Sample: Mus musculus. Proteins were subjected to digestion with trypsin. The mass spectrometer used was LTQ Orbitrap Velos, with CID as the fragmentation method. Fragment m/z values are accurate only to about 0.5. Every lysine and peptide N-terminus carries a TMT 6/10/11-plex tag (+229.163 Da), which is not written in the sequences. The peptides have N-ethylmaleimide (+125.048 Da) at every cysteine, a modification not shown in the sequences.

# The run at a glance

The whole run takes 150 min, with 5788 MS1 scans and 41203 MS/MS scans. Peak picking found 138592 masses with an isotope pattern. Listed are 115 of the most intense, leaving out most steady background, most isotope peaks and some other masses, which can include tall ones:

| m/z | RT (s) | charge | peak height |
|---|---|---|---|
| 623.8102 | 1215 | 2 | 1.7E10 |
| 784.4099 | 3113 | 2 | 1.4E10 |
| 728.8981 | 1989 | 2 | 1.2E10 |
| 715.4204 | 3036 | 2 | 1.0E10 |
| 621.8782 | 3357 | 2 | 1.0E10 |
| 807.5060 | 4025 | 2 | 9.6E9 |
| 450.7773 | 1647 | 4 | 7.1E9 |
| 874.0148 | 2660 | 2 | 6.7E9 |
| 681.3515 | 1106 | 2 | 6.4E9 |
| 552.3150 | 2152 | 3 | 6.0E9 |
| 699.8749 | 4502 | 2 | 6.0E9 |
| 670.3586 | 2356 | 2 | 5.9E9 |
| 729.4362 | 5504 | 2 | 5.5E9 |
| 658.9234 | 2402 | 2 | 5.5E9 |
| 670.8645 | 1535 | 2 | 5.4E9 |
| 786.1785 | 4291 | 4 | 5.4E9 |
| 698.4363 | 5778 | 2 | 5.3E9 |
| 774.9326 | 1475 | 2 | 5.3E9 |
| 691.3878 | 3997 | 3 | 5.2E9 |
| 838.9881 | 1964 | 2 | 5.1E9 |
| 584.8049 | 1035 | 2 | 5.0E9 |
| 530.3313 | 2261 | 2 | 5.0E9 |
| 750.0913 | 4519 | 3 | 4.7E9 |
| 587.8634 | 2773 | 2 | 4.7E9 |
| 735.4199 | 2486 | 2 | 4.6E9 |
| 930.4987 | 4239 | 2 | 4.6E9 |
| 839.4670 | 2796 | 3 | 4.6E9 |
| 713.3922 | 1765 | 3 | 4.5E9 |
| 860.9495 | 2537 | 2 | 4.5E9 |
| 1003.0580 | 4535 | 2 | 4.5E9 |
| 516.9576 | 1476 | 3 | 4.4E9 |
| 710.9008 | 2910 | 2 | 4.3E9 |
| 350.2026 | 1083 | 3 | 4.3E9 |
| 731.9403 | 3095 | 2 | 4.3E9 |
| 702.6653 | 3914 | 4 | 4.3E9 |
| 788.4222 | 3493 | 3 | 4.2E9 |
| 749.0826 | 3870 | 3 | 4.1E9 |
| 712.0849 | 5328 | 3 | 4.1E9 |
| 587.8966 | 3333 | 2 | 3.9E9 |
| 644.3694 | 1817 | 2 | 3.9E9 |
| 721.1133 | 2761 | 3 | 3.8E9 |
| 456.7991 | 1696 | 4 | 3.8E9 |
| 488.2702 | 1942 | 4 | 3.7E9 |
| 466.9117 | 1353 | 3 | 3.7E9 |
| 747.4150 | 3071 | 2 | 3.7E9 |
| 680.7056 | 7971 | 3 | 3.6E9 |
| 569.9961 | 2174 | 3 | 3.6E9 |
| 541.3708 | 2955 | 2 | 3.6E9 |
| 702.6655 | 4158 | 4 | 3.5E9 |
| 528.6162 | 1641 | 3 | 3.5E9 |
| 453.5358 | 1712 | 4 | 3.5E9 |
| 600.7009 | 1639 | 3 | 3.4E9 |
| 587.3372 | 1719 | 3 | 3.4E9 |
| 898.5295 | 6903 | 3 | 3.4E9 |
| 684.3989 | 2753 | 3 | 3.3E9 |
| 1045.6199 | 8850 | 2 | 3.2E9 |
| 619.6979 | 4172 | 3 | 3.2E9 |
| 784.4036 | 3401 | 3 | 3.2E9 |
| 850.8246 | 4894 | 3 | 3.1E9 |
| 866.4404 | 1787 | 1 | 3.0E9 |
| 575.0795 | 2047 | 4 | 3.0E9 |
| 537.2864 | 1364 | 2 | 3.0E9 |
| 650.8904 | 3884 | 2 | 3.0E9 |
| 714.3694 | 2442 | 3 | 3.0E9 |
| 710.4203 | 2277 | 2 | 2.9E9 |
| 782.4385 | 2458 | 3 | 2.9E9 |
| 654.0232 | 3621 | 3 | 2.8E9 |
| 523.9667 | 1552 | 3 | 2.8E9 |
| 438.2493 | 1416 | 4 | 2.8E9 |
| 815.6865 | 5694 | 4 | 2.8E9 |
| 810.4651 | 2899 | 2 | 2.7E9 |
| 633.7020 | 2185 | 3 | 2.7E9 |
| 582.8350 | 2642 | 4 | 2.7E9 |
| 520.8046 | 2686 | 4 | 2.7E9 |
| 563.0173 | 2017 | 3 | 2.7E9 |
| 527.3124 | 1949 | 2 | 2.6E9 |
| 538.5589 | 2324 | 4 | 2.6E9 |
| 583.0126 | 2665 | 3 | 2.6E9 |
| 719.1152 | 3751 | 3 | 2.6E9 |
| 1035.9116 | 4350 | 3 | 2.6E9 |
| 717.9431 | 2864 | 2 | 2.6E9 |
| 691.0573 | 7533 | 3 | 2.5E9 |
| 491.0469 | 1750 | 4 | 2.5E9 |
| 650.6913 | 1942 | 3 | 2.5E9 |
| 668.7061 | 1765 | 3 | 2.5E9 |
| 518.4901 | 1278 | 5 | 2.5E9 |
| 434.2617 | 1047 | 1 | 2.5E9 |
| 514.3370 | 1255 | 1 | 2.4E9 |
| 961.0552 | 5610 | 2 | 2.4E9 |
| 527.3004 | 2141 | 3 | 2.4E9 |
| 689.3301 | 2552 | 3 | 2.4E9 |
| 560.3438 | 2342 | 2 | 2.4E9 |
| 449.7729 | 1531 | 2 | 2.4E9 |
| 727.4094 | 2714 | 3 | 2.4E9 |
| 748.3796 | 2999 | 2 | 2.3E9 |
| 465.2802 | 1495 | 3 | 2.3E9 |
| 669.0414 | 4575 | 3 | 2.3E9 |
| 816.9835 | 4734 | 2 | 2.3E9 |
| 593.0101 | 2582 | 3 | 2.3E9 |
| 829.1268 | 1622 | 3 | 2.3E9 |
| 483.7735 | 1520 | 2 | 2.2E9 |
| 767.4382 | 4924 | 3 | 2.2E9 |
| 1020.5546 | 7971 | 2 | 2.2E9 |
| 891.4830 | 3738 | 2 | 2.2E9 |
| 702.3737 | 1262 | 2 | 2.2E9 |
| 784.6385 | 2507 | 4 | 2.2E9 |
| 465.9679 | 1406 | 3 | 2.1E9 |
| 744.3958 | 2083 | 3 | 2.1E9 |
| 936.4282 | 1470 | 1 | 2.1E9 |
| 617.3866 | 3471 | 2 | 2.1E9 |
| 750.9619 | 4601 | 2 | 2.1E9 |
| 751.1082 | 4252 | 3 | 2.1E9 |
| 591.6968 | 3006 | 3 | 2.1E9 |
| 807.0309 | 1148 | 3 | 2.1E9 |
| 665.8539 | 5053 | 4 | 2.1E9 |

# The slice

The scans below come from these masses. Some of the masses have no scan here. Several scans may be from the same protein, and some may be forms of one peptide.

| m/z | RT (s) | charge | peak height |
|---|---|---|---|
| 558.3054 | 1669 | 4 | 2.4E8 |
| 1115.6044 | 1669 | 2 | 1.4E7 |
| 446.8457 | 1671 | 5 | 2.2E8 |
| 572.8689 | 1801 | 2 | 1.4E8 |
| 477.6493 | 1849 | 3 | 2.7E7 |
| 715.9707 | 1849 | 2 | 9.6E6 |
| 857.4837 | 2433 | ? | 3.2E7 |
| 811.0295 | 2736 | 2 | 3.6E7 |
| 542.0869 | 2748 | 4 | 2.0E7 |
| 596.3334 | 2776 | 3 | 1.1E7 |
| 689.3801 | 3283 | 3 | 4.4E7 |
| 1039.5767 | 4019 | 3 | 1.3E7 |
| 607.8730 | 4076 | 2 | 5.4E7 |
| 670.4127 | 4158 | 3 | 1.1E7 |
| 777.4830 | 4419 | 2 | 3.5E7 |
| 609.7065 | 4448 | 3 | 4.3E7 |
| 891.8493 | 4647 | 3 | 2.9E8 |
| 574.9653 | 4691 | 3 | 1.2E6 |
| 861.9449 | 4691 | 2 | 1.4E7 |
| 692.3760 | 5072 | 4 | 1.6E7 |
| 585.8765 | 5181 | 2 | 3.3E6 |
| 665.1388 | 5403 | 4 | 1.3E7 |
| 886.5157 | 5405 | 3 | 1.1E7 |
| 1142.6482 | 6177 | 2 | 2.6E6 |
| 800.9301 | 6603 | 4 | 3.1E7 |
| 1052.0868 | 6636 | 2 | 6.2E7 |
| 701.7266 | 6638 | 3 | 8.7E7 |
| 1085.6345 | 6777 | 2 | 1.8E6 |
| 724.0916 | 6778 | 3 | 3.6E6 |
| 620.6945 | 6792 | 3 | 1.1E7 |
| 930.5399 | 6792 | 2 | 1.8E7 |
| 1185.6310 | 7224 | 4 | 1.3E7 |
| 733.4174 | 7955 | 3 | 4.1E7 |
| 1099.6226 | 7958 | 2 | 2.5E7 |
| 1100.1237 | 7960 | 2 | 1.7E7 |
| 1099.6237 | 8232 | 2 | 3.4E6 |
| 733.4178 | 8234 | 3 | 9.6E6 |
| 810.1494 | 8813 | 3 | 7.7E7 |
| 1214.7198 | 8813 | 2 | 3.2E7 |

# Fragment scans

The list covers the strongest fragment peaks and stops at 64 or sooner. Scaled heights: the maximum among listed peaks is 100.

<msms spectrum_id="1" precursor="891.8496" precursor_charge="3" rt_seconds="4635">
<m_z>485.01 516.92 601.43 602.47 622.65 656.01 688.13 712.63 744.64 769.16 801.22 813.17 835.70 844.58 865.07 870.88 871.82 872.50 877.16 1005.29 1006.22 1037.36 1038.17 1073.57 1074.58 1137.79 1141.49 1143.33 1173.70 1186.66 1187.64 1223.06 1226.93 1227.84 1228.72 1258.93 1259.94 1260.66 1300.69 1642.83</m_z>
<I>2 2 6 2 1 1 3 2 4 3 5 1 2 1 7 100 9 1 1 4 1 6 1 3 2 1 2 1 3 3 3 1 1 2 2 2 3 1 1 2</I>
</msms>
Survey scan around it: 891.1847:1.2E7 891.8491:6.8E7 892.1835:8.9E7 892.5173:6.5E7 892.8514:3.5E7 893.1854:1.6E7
Top hit: VAGM[+15.9949]AKPNMIISVNGDLVTIR
Estimated probability: 75%
Runners-up: VAGMAKPNM[+15.9949]IISVNGDLVTIR (10%)
The peaks do not settle the modification site.
Peak assignments, taking the likeliest candidate:
  516.92 b6 2+
  601.43 y5
  602.47 y5 isotope
  688.13 b9 2+
  744.64 b10 2+
  801.22 b11 2+
  1037.36 b16 2+
  1073.57 y10
  1074.58 y10 isotope
  1186.66 y11
  1187.64 y11 isotope

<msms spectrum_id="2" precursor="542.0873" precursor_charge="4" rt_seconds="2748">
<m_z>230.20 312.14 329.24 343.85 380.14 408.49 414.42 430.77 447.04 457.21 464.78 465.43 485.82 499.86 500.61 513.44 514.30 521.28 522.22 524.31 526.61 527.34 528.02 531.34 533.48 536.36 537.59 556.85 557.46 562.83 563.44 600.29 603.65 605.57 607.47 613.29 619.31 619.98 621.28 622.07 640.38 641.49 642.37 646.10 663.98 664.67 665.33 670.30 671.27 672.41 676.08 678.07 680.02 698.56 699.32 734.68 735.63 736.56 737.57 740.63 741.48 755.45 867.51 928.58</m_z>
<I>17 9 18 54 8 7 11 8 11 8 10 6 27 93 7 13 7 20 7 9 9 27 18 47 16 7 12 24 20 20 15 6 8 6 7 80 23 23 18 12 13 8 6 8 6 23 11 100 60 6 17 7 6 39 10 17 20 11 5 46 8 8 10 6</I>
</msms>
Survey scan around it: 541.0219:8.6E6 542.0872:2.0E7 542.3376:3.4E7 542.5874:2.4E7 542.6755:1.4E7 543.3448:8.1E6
Top hit: RLGTIGPEALLEKPGR
Estimated probability: 99%
Runners-up: -
Peak assignments:
  312.14 y3-NH3
  329.24 y3
  343.85 y4 2+
  414.42 b6 2+
  464.78 y6 2+
  527.34 b8 2+
  556.85 y8 2+
  562.83 b9 2+
  613.29 b13 3+
  619.31 b10 2+
  621.28 y9 2+
  640.38 b4-NH3
  664.67 b15 3+
  670.30 y10 2+
  676.08 b11 2+
  698.56 y11 2+
  740.63 b12 2+
  928.58 y6

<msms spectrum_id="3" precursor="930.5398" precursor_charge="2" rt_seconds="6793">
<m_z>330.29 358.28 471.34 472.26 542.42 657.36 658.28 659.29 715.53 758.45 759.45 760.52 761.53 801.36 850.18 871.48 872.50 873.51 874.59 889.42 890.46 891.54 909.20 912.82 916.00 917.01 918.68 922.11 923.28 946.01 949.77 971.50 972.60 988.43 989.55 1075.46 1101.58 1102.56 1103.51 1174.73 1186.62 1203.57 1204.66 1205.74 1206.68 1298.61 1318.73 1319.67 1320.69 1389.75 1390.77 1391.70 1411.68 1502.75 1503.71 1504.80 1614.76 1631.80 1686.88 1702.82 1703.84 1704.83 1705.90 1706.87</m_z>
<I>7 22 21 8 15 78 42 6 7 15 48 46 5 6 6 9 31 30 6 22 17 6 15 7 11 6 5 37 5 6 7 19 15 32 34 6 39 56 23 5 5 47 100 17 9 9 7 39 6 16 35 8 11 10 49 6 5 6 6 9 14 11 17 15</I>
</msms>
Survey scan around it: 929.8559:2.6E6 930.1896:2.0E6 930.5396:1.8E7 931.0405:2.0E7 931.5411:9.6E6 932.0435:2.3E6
Top hit: QLADTMVLPVIQFR
Estimated probability: 99%
Runners-up: -
Peak assignments:
  330.29 a1
  358.28 b1
  471.34 b2
  472.26 b2 isotope
  542.42 b3
  657.36 b4
  658.28 b4 isotope
  758.45 b5
  759.45 y6
  871.48 b6-H2O
  872.50 y7
  889.42 b6
  971.50 y8 or b7-NH3
  988.43 b7
  1101.58 b8
  1102.56 y9
  1103.51 y9 isotope
  1186.62 y10-NH3
  1203.57 y10
  1318.73 y11
  1389.75 y12
  1502.75 y13

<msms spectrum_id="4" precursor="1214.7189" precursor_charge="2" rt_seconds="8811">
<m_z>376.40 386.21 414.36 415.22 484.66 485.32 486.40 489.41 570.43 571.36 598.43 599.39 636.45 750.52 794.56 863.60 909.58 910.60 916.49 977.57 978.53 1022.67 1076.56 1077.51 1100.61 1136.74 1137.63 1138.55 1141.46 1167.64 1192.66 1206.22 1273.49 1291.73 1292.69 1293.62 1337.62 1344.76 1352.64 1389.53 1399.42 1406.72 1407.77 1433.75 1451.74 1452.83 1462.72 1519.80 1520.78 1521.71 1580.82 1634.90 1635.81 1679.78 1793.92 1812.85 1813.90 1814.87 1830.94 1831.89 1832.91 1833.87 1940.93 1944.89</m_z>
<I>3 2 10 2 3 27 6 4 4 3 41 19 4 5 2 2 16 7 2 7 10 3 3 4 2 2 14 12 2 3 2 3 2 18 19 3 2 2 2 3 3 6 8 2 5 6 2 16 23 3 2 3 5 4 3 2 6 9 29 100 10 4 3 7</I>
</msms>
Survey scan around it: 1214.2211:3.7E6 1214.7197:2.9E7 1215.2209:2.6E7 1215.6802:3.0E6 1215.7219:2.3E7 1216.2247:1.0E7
Top hit: AIAIPVDLDSQVNNLFLK
Estimated probability: 99%
Runners-up: -
Peak assignments:
  376.40 y1
  386.21 a2
  414.36 b2
  415.22 b2 isotope
  485.32 b3
  486.40 b3 isotope
  489.41 y2
  570.43 a4
  598.43 b4
  599.39 b4 isotope
  636.45 y3
  794.56 b6
  863.60 y5
  909.58 b7
  910.60 b7 isotope
  977.57 y6
  1022.67 b8
  1076.56 y7
  1137.63 b9
  1138.55 b9 isotope
  1291.73 y9
  1352.64 b11
  1406.72 y10
  1433.75 b12-H2O
  1451.74 b12
  1452.83 b12 isotope
  1519.80 y11
  1634.90 y12
  1679.78 b14
  1813.90 y14-NH3
  1814.87 y14-NH3 isotope
  1830.94 y14

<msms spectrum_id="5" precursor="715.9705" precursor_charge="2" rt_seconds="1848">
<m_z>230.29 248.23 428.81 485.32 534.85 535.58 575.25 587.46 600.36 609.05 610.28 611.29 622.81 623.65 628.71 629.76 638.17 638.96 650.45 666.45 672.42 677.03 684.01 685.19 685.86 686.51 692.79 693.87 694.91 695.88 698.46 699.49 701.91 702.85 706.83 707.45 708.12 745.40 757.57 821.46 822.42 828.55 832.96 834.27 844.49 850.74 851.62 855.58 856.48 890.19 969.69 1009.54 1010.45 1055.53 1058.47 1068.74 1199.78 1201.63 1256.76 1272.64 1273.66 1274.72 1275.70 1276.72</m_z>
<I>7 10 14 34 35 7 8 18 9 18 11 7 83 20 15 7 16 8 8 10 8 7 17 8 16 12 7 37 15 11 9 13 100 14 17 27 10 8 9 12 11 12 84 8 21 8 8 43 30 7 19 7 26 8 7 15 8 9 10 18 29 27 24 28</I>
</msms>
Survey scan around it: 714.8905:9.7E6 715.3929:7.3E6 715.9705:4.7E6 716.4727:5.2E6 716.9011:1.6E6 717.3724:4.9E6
Top hit: KVAVLVMGR
Estimated probability: 99%
Runners-up: -
Peak assignments:
  428.81 b4 2+
  485.32 b5 2+
  534.85 b6 2+
  575.25 y5
  587.46 b1
  600.36 b7 2+
  686.51 b2
  706.83 prec-H2O 2+
  745.40 y7
  757.57 b3
  844.49 y8
  969.69 b5
  1068.74 b6
  1199.78 b7
  1256.76 b8

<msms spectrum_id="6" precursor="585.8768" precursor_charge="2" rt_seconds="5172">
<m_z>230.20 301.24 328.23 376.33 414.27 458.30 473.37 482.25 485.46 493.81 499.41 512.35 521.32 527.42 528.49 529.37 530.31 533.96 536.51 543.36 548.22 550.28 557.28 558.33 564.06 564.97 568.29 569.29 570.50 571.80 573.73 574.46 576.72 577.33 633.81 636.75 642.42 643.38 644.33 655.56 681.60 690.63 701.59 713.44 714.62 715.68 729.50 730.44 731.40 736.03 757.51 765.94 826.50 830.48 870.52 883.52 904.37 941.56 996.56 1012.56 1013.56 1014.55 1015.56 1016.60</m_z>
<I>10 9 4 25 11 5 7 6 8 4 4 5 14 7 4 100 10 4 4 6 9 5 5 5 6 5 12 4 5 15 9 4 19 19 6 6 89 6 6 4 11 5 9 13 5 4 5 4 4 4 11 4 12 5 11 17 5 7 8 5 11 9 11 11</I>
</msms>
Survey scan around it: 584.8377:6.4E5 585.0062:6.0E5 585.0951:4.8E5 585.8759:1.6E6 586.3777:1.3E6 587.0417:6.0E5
Top hit: AILDALGLR
Estimated probability: 99%
Runners-up: -
Peak assignments:
  301.24 b1
  328.23 y3-NH3
  414.27 b2
  458.30 y4
  499.41 a3
  512.35 y5-NH3
  527.42 b3
  529.37 y5
  530.31 y5 isotope
  576.72 prec-H2O 2+
  642.42 b4
  643.38 b4 isotope
  713.44 b5
  714.62 b5 isotope
  757.51 y7
  826.50 b6
  870.52 y8
  883.52 b7
  996.56 b8

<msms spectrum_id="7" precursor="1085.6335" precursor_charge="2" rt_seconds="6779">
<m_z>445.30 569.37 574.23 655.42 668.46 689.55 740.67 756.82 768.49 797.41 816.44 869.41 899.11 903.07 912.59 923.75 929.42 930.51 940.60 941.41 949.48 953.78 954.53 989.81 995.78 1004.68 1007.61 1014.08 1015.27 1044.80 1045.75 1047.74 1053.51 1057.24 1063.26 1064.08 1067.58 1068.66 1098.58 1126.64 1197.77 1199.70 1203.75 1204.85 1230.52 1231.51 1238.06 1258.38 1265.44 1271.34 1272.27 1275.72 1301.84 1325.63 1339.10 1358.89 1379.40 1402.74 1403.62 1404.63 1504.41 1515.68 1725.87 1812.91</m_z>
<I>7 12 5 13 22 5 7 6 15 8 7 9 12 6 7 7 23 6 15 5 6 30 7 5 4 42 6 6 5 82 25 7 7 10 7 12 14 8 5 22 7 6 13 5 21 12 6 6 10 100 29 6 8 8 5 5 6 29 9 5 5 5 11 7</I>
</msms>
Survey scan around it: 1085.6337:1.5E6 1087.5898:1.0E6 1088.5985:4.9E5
Top hit: QSPLITAWPEELISK
Estimated probability: 99%
Runners-up: -
Peak assignments:
  655.42 b4
  689.55 y4
  768.49 b5
  869.41 b6
  912.59 a7
  940.60 b7
  941.41 b7 isotope
  1044.80 y7
  1045.75 y7 isotope
  1098.58 a8
  1126.64 b8
  1230.52 y8
  1231.51 y8 isotope
  1301.84 y9
  1402.74 y10
  1403.62 y10 isotope
  1725.87 y13
  1812.91 y14

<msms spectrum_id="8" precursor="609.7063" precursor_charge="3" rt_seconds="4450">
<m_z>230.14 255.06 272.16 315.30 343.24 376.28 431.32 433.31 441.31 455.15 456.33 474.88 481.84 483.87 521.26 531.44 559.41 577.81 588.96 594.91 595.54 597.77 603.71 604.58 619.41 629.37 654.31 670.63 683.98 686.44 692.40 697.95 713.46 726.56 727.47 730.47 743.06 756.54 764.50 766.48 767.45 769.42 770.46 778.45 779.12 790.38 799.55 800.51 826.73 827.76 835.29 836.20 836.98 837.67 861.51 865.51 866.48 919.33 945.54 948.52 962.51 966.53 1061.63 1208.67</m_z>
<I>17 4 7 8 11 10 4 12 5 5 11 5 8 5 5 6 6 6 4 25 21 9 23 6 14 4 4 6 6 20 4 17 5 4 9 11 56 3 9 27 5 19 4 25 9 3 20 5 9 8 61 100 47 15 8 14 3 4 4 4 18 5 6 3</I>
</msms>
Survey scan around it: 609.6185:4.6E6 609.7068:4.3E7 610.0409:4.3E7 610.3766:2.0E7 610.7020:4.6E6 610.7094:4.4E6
Top hit: IIYFVTMTKPR
Estimated probability: 99%
Runners-up: -
Peak assignments:
  272.16 y2
  343.24 b1
  431.32 y5 2+
  433.31 b5 2+
  456.33 b2
  474.88 b6-H2O 2+
  481.84 y6 2+
  483.87 b6 2+
  531.44 y7 2+
  603.71 prec-H2O 3+
  619.41 b3
  629.37 y3
  686.44 y9 2+
  713.46 y4-NH3
  730.47 y4
  743.06 y10 2+
  766.48 b4
  767.45 b4 isotope
  769.42 b9-H2O 2+
  778.45 b9 2+
  861.51 y5
  865.51 b5
  866.48 b5 isotope
  945.54 y6-NH3
  962.51 y6
  966.53 b6
  1061.63 y7
  1208.67 y8

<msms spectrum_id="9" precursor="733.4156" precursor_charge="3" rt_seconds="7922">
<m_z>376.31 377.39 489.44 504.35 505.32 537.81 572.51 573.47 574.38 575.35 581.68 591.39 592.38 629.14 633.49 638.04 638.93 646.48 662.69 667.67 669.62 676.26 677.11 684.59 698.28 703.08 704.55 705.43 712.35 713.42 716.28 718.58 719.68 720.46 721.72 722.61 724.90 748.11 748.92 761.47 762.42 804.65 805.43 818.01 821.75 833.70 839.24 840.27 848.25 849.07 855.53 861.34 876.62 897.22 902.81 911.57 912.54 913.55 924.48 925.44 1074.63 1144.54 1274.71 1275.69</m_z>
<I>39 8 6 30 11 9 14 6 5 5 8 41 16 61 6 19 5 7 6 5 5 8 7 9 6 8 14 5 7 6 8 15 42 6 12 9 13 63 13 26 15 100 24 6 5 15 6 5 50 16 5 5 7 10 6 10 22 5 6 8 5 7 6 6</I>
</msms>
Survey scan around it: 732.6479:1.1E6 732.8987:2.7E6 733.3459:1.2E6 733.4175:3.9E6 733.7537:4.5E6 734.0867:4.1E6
Top hit: NLCLLYSLYGISQK
Estimated probability: 99%
Runners-up: -
Peak assignments:
  376.31 y1
  377.39 y1 isotope
  504.35 y2
  505.32 y2 isotope
  537.81 b6 2+
  572.51 b7-H2O 2+
  591.39 y3
  592.38 y3 isotope
  629.14 b8-H2O 2+
  638.04 b8 2+
  704.55 y4
  705.43 y4 isotope
  719.68 b9 2+
  748.11 b10 2+
  761.47 y5
  762.42 y5 isotope
  804.65 b11 2+
  848.25 b12 2+
  911.57 b5
  924.48 y6
  1074.63 b6
  1274.71 b8

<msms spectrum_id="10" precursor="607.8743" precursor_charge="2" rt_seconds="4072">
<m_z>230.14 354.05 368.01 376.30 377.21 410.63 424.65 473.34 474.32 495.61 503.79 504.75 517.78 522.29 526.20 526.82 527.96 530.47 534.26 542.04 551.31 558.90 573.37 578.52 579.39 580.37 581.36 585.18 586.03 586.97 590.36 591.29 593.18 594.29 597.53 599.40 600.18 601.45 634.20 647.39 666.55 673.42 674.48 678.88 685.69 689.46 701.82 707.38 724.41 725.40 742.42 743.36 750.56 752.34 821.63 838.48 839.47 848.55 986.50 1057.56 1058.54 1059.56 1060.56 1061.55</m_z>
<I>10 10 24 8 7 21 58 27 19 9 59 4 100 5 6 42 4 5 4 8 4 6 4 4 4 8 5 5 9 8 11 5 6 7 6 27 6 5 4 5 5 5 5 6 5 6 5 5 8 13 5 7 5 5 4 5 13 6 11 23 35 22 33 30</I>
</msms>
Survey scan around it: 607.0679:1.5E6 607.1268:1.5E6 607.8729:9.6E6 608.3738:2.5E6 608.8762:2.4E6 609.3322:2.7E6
Top hit: unidentified

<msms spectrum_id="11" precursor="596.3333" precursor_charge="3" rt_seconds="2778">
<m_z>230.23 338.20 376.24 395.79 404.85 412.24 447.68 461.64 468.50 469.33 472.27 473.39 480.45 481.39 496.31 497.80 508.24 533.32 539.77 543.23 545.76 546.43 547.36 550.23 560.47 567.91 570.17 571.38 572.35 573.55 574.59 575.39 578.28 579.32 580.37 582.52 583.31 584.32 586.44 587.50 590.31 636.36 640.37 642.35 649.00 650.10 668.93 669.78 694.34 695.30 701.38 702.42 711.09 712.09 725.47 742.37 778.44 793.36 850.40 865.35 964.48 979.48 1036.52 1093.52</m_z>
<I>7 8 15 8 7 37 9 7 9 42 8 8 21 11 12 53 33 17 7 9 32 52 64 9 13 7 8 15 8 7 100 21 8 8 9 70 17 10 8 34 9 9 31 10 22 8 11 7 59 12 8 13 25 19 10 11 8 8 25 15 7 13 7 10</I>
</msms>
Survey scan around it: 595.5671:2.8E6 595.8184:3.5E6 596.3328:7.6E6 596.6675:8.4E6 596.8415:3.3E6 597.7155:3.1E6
Top hit: HILSQEGVWGLYR
Estimated probability: 99%
Runners-up: -
Peak assignments:
  338.20 y2
  404.85 b5 2+
  469.33 b6 2+
  497.80 b7 2+
  508.24 y4
  547.36 b8 2+
  590.31 prec-H2O 3+
  640.37 b9 2+
  668.93 b10 2+
  694.34 y5
  695.30 y5 isotope
  711.09 y12 2+
  725.47 b11 2+
  793.36 y6
  850.40 y7
  979.48 y8
  1093.52 b8

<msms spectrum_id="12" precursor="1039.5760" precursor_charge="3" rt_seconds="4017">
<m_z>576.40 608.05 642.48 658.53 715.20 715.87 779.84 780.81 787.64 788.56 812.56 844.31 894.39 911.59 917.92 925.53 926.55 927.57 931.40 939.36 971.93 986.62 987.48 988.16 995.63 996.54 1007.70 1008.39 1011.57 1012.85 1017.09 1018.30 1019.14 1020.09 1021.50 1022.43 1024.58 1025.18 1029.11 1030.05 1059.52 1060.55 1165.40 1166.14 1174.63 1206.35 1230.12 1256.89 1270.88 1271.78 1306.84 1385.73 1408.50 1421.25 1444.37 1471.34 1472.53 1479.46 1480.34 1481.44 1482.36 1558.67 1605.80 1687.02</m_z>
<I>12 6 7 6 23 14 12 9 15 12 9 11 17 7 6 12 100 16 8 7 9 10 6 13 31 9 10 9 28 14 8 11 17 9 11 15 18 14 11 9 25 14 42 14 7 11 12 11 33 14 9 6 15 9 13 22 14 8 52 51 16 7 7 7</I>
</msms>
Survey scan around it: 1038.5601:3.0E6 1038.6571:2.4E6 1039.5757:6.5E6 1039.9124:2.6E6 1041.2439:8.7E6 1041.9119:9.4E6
Top hit: AKEPTTQITEEVRDQLLEASAATR selected as M+1
Estimated probability: 98%
Runners-up: -
Peak assignments:
  576.40 y6
  608.05 b7 2+
  658.53 b2
  715.87 y13 2+
  779.84 y14 2+ or b10 2+
  787.64 b3
  844.31 y15 2+ or b11 2+
  931.40 y9
  939.36 y23 3+
  971.93 b13 2+
  1029.11 b14 2+
  1059.52 y10
  1060.55 y10 isotope
  1165.40 y21 2+
  1174.63 y11
  1206.35 b17 2+
  1230.12 y22 2+
  1270.88 b18 2+
  1385.73 b21 2+
  1408.50 y23 2+
  1421.25 b22 2+
  1471.34 b23 2+
  1558.67 y14
  1687.02 b11

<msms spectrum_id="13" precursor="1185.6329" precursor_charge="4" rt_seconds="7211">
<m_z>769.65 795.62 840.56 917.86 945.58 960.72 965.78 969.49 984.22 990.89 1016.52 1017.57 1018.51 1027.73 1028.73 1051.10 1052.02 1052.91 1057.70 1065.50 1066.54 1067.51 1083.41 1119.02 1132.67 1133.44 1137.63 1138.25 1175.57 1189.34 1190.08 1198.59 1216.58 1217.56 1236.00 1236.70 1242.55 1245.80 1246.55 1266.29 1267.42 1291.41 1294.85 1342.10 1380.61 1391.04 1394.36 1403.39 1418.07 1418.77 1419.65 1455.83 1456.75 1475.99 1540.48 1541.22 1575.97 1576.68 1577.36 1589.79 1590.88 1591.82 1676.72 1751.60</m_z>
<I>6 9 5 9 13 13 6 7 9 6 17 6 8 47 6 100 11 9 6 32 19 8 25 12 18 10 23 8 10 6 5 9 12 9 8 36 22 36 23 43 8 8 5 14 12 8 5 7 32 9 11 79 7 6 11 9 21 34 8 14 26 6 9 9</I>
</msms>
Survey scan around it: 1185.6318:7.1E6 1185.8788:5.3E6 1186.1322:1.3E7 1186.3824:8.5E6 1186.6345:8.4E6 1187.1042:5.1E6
Top hit: TSDSKEEIKEPESFNAAAQEAEAPYISIACDLIK
Estimated probability: 90%
Runners-up: -
Peak assignments:
  795.62 y11 2+
  917.86 b10 2+ or b19 3+
  945.58 y5
  1016.52 y6
  1017.57 y6 isotope
  1051.10 b23 3+
  1083.41 b24 3+
  1137.63 b25 3+
  1175.57 b26 3+
  1216.58 y8
  1418.07 b32 3+
  1455.83 b33 3+
  1475.99 b21 2+
  1540.48 b22 2+
  1575.97 b23 2+
  1589.79 y11

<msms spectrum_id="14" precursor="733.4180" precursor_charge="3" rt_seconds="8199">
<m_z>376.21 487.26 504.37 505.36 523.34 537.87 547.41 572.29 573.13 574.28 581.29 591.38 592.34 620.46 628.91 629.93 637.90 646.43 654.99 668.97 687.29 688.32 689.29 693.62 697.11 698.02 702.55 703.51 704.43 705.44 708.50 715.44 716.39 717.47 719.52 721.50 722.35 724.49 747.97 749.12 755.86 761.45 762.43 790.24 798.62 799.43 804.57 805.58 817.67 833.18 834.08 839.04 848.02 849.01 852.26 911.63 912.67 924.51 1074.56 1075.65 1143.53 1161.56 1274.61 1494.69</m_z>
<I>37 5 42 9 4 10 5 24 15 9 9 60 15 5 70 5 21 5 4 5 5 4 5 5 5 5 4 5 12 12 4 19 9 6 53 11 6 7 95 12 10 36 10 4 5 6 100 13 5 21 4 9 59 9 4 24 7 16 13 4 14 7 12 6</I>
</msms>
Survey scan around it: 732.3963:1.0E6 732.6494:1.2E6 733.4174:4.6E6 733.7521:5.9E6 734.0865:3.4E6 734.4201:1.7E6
The same precursor as scan 9, but 5 min later. Recurring here: that scan's b11 2+, b12 2+, y1, y2, y3, y4, y5 and y6.
Top hit: NLCLLYSLYGISQK
Estimated probability: 99%
Runners-up: -
Peak assignments:
  376.21 y1
  487.26 y2-NH3
  504.37 y2
  505.36 y2 isotope
  537.87 b6 2+
  572.29 b7-H2O 2+
  581.29 b7 2+
  591.38 y3
  592.34 y3 isotope
  628.91 b8-H2O 2+
  637.90 b8 2+
  704.43 y4
  719.52 b9 2+
  747.97 b10 2+
  761.45 y5
  762.43 y5 isotope
  804.57 b11 2+
  839.04 b12-H2O 2+
  848.02 b12 2+
  911.63 b5
  912.67 b5 isotope
  924.51 y6
  1074.56 b6
  1075.65 b6 isotope
  1143.53 b7-H2O
  1161.56 b7
  1274.61 b8
  1494.69 b10

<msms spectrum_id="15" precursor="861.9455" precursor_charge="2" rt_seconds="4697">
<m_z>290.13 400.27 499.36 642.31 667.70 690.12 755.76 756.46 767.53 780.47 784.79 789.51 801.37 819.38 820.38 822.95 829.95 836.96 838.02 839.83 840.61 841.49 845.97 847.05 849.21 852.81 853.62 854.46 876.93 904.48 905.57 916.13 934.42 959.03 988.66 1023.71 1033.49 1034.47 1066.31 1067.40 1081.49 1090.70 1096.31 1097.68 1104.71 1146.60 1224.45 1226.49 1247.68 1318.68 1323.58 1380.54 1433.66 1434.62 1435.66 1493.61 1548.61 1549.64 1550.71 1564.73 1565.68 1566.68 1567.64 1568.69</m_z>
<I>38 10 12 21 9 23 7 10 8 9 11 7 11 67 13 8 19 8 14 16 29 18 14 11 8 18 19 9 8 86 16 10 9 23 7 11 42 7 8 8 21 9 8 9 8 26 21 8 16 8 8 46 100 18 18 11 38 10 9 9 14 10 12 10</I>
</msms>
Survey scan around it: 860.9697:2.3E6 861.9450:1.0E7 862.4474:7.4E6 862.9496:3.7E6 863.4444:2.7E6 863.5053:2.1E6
Top hit: LGVE[+14.0157]FDEITADDR
Estimated probability: 90%
Runners-up: -
Peak assignments:
  290.13 y2
  400.27 b2
  499.36 b3
  642.31 b4
  789.51 b5
  801.37 y7-H2O
  819.38 y7
  820.38 y7 isotope
  852.81 prec-H2O 2+
  904.48 b6
  905.57 b6 isotope
  934.42 y8
  1033.49 b7
  1034.47 b7 isotope
  1081.49 y9
  1146.60 b8
  1224.45 y10
  1247.68 b9
  1318.68 b10
  1323.58 y11
  1380.54 y12
  1433.66 b11
  1434.62 b11 isotope
  1548.61 b12
  1549.64 b12 isotope

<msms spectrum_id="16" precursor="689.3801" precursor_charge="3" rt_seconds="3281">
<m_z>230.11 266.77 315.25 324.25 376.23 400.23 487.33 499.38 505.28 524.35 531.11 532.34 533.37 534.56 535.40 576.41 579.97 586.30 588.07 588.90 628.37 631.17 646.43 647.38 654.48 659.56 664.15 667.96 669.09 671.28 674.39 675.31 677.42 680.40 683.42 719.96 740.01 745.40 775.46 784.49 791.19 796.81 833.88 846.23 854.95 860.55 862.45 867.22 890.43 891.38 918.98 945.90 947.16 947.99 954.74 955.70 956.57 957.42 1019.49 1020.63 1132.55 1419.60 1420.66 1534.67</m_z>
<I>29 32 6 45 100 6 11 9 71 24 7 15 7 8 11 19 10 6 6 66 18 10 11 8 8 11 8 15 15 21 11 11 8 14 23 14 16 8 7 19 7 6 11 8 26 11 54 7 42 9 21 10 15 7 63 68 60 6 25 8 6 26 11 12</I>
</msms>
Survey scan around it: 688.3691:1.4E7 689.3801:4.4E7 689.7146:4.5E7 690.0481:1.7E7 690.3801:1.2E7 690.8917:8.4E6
Against scan 15, the neutral mass is about 343.24 Da heavier. Shared peaks include scan 15's b2 and b3. Moved by the same mass: scan 15's b5 to 1132.55 (b8 here).
Top hit: LGVEFDEITADDRK
Estimated probability: 99%
Runners-up: -
Peak assignments:
  266.77 y2 2+
  315.25 a1
  324.25 y3 2+
  376.23 y1
  400.23 b2
  499.38 b3
  524.35 y7 2+
  532.34 y2
  579.97 y8-H2O 2+
  588.90 y8 2+
  628.37 b4
  646.43 y9 2+
  683.42 prec-H2O 3+
  719.96 y10 2+
  745.40 y4-NH3
  775.46 b5
  784.49 y11 2+
  833.88 y12 2+
  846.23 b13 2+
  862.45 y13 2+
  890.43 b6
  891.38 b6 isotope
  1019.49 b7
  1020.63 b7 isotope
  1132.55 b8
  1419.60 b11
  1420.66 b11 isotope
  1534.67 b12

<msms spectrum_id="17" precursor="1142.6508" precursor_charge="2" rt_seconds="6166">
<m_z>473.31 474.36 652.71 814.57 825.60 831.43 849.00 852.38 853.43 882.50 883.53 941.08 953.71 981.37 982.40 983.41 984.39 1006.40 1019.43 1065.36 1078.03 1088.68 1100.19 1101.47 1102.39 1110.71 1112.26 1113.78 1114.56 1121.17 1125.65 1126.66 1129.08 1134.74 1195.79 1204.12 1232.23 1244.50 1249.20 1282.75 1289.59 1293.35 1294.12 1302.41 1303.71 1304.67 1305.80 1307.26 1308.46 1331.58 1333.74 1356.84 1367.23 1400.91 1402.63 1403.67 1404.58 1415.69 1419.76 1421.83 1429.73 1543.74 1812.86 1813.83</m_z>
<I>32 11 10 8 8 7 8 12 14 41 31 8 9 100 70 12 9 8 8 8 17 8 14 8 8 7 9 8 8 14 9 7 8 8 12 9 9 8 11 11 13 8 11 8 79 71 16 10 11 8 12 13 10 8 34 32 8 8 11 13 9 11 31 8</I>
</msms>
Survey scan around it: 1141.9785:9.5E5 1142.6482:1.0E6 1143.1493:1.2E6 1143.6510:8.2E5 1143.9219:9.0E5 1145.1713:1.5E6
Top hit: SMFGSLEPPNIPQALPK
Estimated probability: 90%
Runners-up: -
Peak assignments:
  473.31 y2
  474.36 y2 isotope
  852.38 b6
  882.50 y6
  981.37 b7
  982.40 b7 isotope
  1289.59 b10
  1303.71 y10
  1304.67 y10 isotope
  1402.63 b11
  1403.67 b11 isotope
  1415.69 y11-NH3

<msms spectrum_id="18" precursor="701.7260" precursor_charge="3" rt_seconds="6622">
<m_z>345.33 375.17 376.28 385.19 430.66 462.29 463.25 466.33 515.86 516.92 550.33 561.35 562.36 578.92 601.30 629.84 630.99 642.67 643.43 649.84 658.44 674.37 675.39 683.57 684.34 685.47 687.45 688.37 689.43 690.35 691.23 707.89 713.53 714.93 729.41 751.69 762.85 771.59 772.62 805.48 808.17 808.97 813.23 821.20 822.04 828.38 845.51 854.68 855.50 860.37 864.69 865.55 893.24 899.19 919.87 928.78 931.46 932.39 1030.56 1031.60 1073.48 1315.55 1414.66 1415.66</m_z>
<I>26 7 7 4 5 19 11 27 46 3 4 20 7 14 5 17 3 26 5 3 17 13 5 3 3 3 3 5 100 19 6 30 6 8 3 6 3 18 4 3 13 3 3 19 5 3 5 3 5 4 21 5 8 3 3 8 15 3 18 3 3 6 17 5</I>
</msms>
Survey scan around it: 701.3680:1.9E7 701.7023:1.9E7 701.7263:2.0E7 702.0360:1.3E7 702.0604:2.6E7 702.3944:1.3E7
Top hit: VVDGIFAVCGVPESK
Estimated probability: 99%
Runners-up: -
Peak assignments:
  345.33 y4 2+
  376.28 y1
  463.25 y2
  466.33 b7 2+
  515.86 b8 2+
  629.84 b9 2+
  658.44 b10 2+
  689.43 y4
  690.35 y4 isotope
  707.89 b11 2+
  713.53 b5
  821.20 b13 2+
  828.38 y6-NH3
  845.51 y6
  855.50 b14-H2O 2+
  860.37 b6
  864.69 b14 2+
  931.46 b7
  932.39 b7 isotope
  1030.56 b8
  1031.60 b8 isotope
  1073.48 y7
  1315.55 b10
  1414.66 b11
  1415.66 b11 isotope

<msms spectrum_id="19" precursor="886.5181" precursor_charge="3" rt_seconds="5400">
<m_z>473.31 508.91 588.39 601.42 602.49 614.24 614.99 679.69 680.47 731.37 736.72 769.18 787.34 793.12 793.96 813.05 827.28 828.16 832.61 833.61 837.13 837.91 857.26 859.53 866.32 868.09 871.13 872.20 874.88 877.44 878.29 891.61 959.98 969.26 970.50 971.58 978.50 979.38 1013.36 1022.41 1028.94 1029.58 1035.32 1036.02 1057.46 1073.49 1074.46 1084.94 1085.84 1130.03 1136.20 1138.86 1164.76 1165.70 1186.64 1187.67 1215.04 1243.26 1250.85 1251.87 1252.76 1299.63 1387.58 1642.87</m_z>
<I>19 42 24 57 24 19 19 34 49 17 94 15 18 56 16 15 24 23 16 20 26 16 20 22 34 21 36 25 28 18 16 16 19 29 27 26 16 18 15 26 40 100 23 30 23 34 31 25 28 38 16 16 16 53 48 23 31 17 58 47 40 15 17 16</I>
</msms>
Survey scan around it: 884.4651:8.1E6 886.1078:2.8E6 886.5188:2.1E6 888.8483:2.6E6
Top hit: VAGMAKPNMIISVNGDLVTIR
Estimated probability: 99%
Runners-up: -
Peak assignments:
  508.91 b6 2+
  588.39 b4
  601.42 y5
  602.49 y5 isotope
  614.24 b8 2+
  736.72 b10 2+
  793.12 b11 2+
  1028.94 b16 2+
  1036.02 y17 2+
  1073.49 y10
  1085.84 b17 2+
  1130.03 y19 2+
  1186.64 y11
  1187.67 y11 isotope
  1299.63 y12

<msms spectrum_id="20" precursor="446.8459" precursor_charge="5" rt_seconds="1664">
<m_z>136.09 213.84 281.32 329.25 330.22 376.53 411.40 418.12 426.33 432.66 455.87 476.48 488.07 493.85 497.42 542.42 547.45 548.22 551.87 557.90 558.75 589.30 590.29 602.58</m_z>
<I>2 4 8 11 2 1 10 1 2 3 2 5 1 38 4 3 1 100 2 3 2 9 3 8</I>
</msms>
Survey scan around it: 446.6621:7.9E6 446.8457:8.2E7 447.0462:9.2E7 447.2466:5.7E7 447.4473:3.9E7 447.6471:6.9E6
Top hit: VPYYNIHPMPVHLHQR
Estimated probability: 90%
Runners-up: -
Peak assignments:
  136.09 imm. Y
  329.25 b1
  426.33 b2
  493.85 y12 3+
  548.22 y13 3+
  557.90 y9 2+
  589.30 b3
  590.29 b3 isotope

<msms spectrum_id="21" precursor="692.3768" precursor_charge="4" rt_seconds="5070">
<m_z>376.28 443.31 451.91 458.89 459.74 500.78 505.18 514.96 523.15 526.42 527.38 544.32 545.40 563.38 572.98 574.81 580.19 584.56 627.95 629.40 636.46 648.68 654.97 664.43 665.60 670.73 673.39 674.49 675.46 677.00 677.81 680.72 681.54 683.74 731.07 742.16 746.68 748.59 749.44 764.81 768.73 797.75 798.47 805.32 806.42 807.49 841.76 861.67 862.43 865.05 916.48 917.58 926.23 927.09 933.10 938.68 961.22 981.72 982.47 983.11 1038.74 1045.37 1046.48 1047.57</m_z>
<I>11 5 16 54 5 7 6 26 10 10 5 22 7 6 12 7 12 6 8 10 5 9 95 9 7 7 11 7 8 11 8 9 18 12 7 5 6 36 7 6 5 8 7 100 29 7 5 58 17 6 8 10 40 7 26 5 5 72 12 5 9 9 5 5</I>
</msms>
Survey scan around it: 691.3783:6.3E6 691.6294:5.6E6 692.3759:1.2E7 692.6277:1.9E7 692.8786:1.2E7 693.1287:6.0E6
Top hit: AAATFNPE[+14.0157]LITHILDGSPENTRR
Estimated probability: 85%
Runners-up: another sequence or form (15%)
Peak assignments:
  443.31 b3
  451.91 b7 2+
  458.89 y8 2+
  526.42 b4-H2O
  544.32 b4
  545.40 b4 isotope
  572.98 y10 2+
  629.40 y11 2+
  654.97 y17 3+
  673.39 b5-H2O
  675.46 y5
  748.59 y13 2+
  805.32 b6 or y14 2+
  861.67 y15 2+
  916.48 y8
  926.23 b15 2+
  933.10 y16 2+
  981.72 y17 2+
  1038.74 y18 2+
  1045.37 b8

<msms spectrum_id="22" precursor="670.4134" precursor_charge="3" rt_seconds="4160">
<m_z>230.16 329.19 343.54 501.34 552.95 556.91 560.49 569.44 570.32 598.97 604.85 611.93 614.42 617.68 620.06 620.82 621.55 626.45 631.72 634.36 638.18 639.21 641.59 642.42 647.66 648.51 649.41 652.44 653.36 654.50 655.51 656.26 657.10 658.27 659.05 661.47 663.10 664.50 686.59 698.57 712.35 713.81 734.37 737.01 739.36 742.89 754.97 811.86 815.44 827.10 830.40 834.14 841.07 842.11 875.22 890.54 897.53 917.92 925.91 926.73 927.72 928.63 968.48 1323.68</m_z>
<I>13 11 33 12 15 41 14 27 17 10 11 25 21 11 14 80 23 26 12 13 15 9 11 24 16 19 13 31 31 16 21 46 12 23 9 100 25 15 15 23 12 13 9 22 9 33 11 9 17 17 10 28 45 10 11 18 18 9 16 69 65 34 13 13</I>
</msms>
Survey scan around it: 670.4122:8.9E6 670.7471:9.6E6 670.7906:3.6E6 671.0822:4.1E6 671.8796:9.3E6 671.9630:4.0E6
Relative to scan 2, the neutral mass is about 156.10 Da lighter. Shared peaks include scan 2's y3, y8 2+, y9 2+ and y11 2+.
Top hit: LGTIGPEALLEKPGR
Estimated probability: 99%
Runners-up: -
Peak assignments:
  329.19 y3
  501.34 b3
  556.91 y8 2+
  614.42 b4
  621.55 y9 2+
  664.50 prec-H2O 3+
  686.59 y4
  698.57 y11 2+
  754.97 y12 2+
  815.44 y5
  834.14 y14 2+
  841.07 b12 2+
  897.53 b7
  968.48 b8
  1323.68 b11

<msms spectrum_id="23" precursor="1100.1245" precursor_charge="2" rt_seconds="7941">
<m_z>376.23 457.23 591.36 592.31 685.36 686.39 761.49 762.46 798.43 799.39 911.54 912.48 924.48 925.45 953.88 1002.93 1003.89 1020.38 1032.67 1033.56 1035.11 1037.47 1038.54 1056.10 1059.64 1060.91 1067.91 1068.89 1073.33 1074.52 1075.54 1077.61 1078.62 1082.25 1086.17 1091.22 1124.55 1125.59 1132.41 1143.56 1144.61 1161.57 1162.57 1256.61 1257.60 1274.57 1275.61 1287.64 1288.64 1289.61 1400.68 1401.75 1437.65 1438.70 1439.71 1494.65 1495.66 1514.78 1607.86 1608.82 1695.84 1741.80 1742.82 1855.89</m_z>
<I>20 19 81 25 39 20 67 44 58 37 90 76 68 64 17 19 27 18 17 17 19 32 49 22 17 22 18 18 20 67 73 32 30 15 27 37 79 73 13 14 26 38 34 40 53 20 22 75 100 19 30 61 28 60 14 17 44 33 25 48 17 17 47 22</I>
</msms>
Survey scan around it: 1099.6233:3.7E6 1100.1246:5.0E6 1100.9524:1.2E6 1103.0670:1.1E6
Top hit: NLCLLYSLYGISQK selected as M+1
Estimated probability: 98%
Runners-up: -
Peak assignments:
  376.23 y1
  457.23 b2
  591.36 y3
  592.31 y3 isotope
  685.36 b3
  761.49 y5
  798.43 b4
  799.39 b4 isotope
  911.54 b5
  924.48 y6
  1037.47 y7
  1074.52 b6
  1124.55 y8
  1143.56 b7-H2O
  1144.61 b7-NH3
  1161.57 b7
  1162.57 b7 isotope
  1257.60 b8-NH3
  1274.57 b8
  1287.64 y9
  1400.68 y10
  1437.65 b9
  1494.65 b10
  1607.86 b11
  1741.80 y12

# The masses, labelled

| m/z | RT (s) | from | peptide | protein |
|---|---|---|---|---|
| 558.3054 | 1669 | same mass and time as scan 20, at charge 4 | VPYYNIHPMPVHLHQR | H6pd |
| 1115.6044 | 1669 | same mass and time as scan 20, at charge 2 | VPYYNIHPMPVHLHQR | H6pd |
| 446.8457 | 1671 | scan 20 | VPYYNIHPMPVHLHQR | H6pd |
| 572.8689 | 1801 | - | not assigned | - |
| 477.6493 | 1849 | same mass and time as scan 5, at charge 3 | KVAVLVMGR | H6pd |
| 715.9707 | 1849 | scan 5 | KVAVLVMGR | H6pd |
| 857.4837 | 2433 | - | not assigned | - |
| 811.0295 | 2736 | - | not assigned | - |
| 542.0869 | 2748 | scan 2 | RLGTIGPEALLEKPGR | D17h6s53e |
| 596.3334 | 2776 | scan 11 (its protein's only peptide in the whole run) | HILSQEGVWGLYR | Slc25a23 (rests on one peptide) |
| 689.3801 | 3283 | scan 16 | LGVEFDEITADDRK | Fabp4 |
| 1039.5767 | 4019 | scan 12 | AKEPTTQITEEVRDQLLEASAATR selected as M+1 | Itpr1 |
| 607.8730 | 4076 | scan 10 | not assigned | - |
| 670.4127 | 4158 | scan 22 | LGTIGPEALLEKPGR | D17h6s53e |
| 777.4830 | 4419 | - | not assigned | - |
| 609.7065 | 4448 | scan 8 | IIYFVTMTKPR | Mtnd5 |
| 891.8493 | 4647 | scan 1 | VAGM[+15.9949]AKPNMIISVNGDLVTIR (site uncertain) | Fabp4 |
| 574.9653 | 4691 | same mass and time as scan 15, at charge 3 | LGVE[+14.0157]FDEITADDR | Fabp4 |
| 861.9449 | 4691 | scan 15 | LGVE[+14.0157]FDEITADDR | Fabp4 |
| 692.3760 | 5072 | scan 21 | AAATFNPE[+14.0157]LITHILDGSPENTRR | Acox1 |
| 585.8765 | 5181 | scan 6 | AILDALGLR | D17h6s53e |
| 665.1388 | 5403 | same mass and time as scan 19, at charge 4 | VAGMAKPNMIISVNGDLVTIR | Fabp4 |
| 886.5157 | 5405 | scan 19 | VAGMAKPNMIISVNGDLVTIR | Fabp4 |
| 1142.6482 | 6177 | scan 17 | SMFGSLEPPNIPQALPK | Pik3r4 |
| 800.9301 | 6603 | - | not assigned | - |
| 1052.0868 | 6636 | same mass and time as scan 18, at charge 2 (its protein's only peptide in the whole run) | VVDGIFAVCGVPESK | Hars2 (rests on one peptide) |
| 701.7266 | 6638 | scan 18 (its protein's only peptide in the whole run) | VVDGIFAVCGVPESK | Hars2 (rests on one peptide) |
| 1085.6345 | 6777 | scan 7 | QSPLITAWPEELISK | H6pd |
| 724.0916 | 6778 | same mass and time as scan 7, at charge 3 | QSPLITAWPEELISK | H6pd |
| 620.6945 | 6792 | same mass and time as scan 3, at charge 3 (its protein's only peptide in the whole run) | QLADTMVLPVIQFR | Appl2 (rests on one peptide) |
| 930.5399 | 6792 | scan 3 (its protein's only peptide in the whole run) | QLADTMVLPVIQFR | Appl2 (rests on one peptide) |
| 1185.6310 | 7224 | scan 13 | TSDSKEEIKEPESFNAAAQEAEAPYISIACDLIK | Rtn4 |
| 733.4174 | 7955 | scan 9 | NLCLLYSLYGISQK | Acox1 |
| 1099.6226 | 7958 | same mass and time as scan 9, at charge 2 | NLCLLYSLYGISQK | Acox1 |
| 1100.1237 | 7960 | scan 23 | NLCLLYSLYGISQK selected as M+1 | Acox1 |
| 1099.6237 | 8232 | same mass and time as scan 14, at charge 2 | NLCLLYSLYGISQK | Acox1 |
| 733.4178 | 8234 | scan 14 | NLCLLYSLYGISQK | Acox1 |
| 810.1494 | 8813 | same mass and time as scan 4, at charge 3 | AIAIPVDLDSQVNNLFLK | Itpr1 |
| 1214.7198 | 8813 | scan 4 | AIAIPVDLDSQVNNLFLK | Itpr1 |

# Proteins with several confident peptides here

- Scans 1, 15, 16 and 19: 3 peptides of Fatty acid-binding protein, adipocyte (Fabp4, P04117). These scans cover residues 33-53 and 67-80 of its 132 residues.
- Scans 2, 6 and 22: 3 peptides of Uncharacterized protein C6orf47 homolog (D17h6s53e, Q9Z1R4). These scans cover residues 134-149 and 203-211 of its 293 residues.
- Scans 4 and 12: 2 peptides of Inositol 1,4,5-trisphosphate-gated calcium channel ITPR1 (Itpr1, P11881). These scans cover residues 1547-1564 and 1900-1923 of its 2749 residues.
- Scans 5, 7 and 20: 3 peptides of GDH/6PGL endoplasmic bifunctional protein (H6pd, Q8CFX1). These scans cover residues 550-564, 644-659 and 739-747 of its 789 residues.
- Scans 9, 14, 21 and 23: 2 peptides of Peroxisomal acyl-coenzyme A oxidase 1 (Acox1, Q9R0H0). These scans cover residues 10-32 and 557-570 of its 661 residues.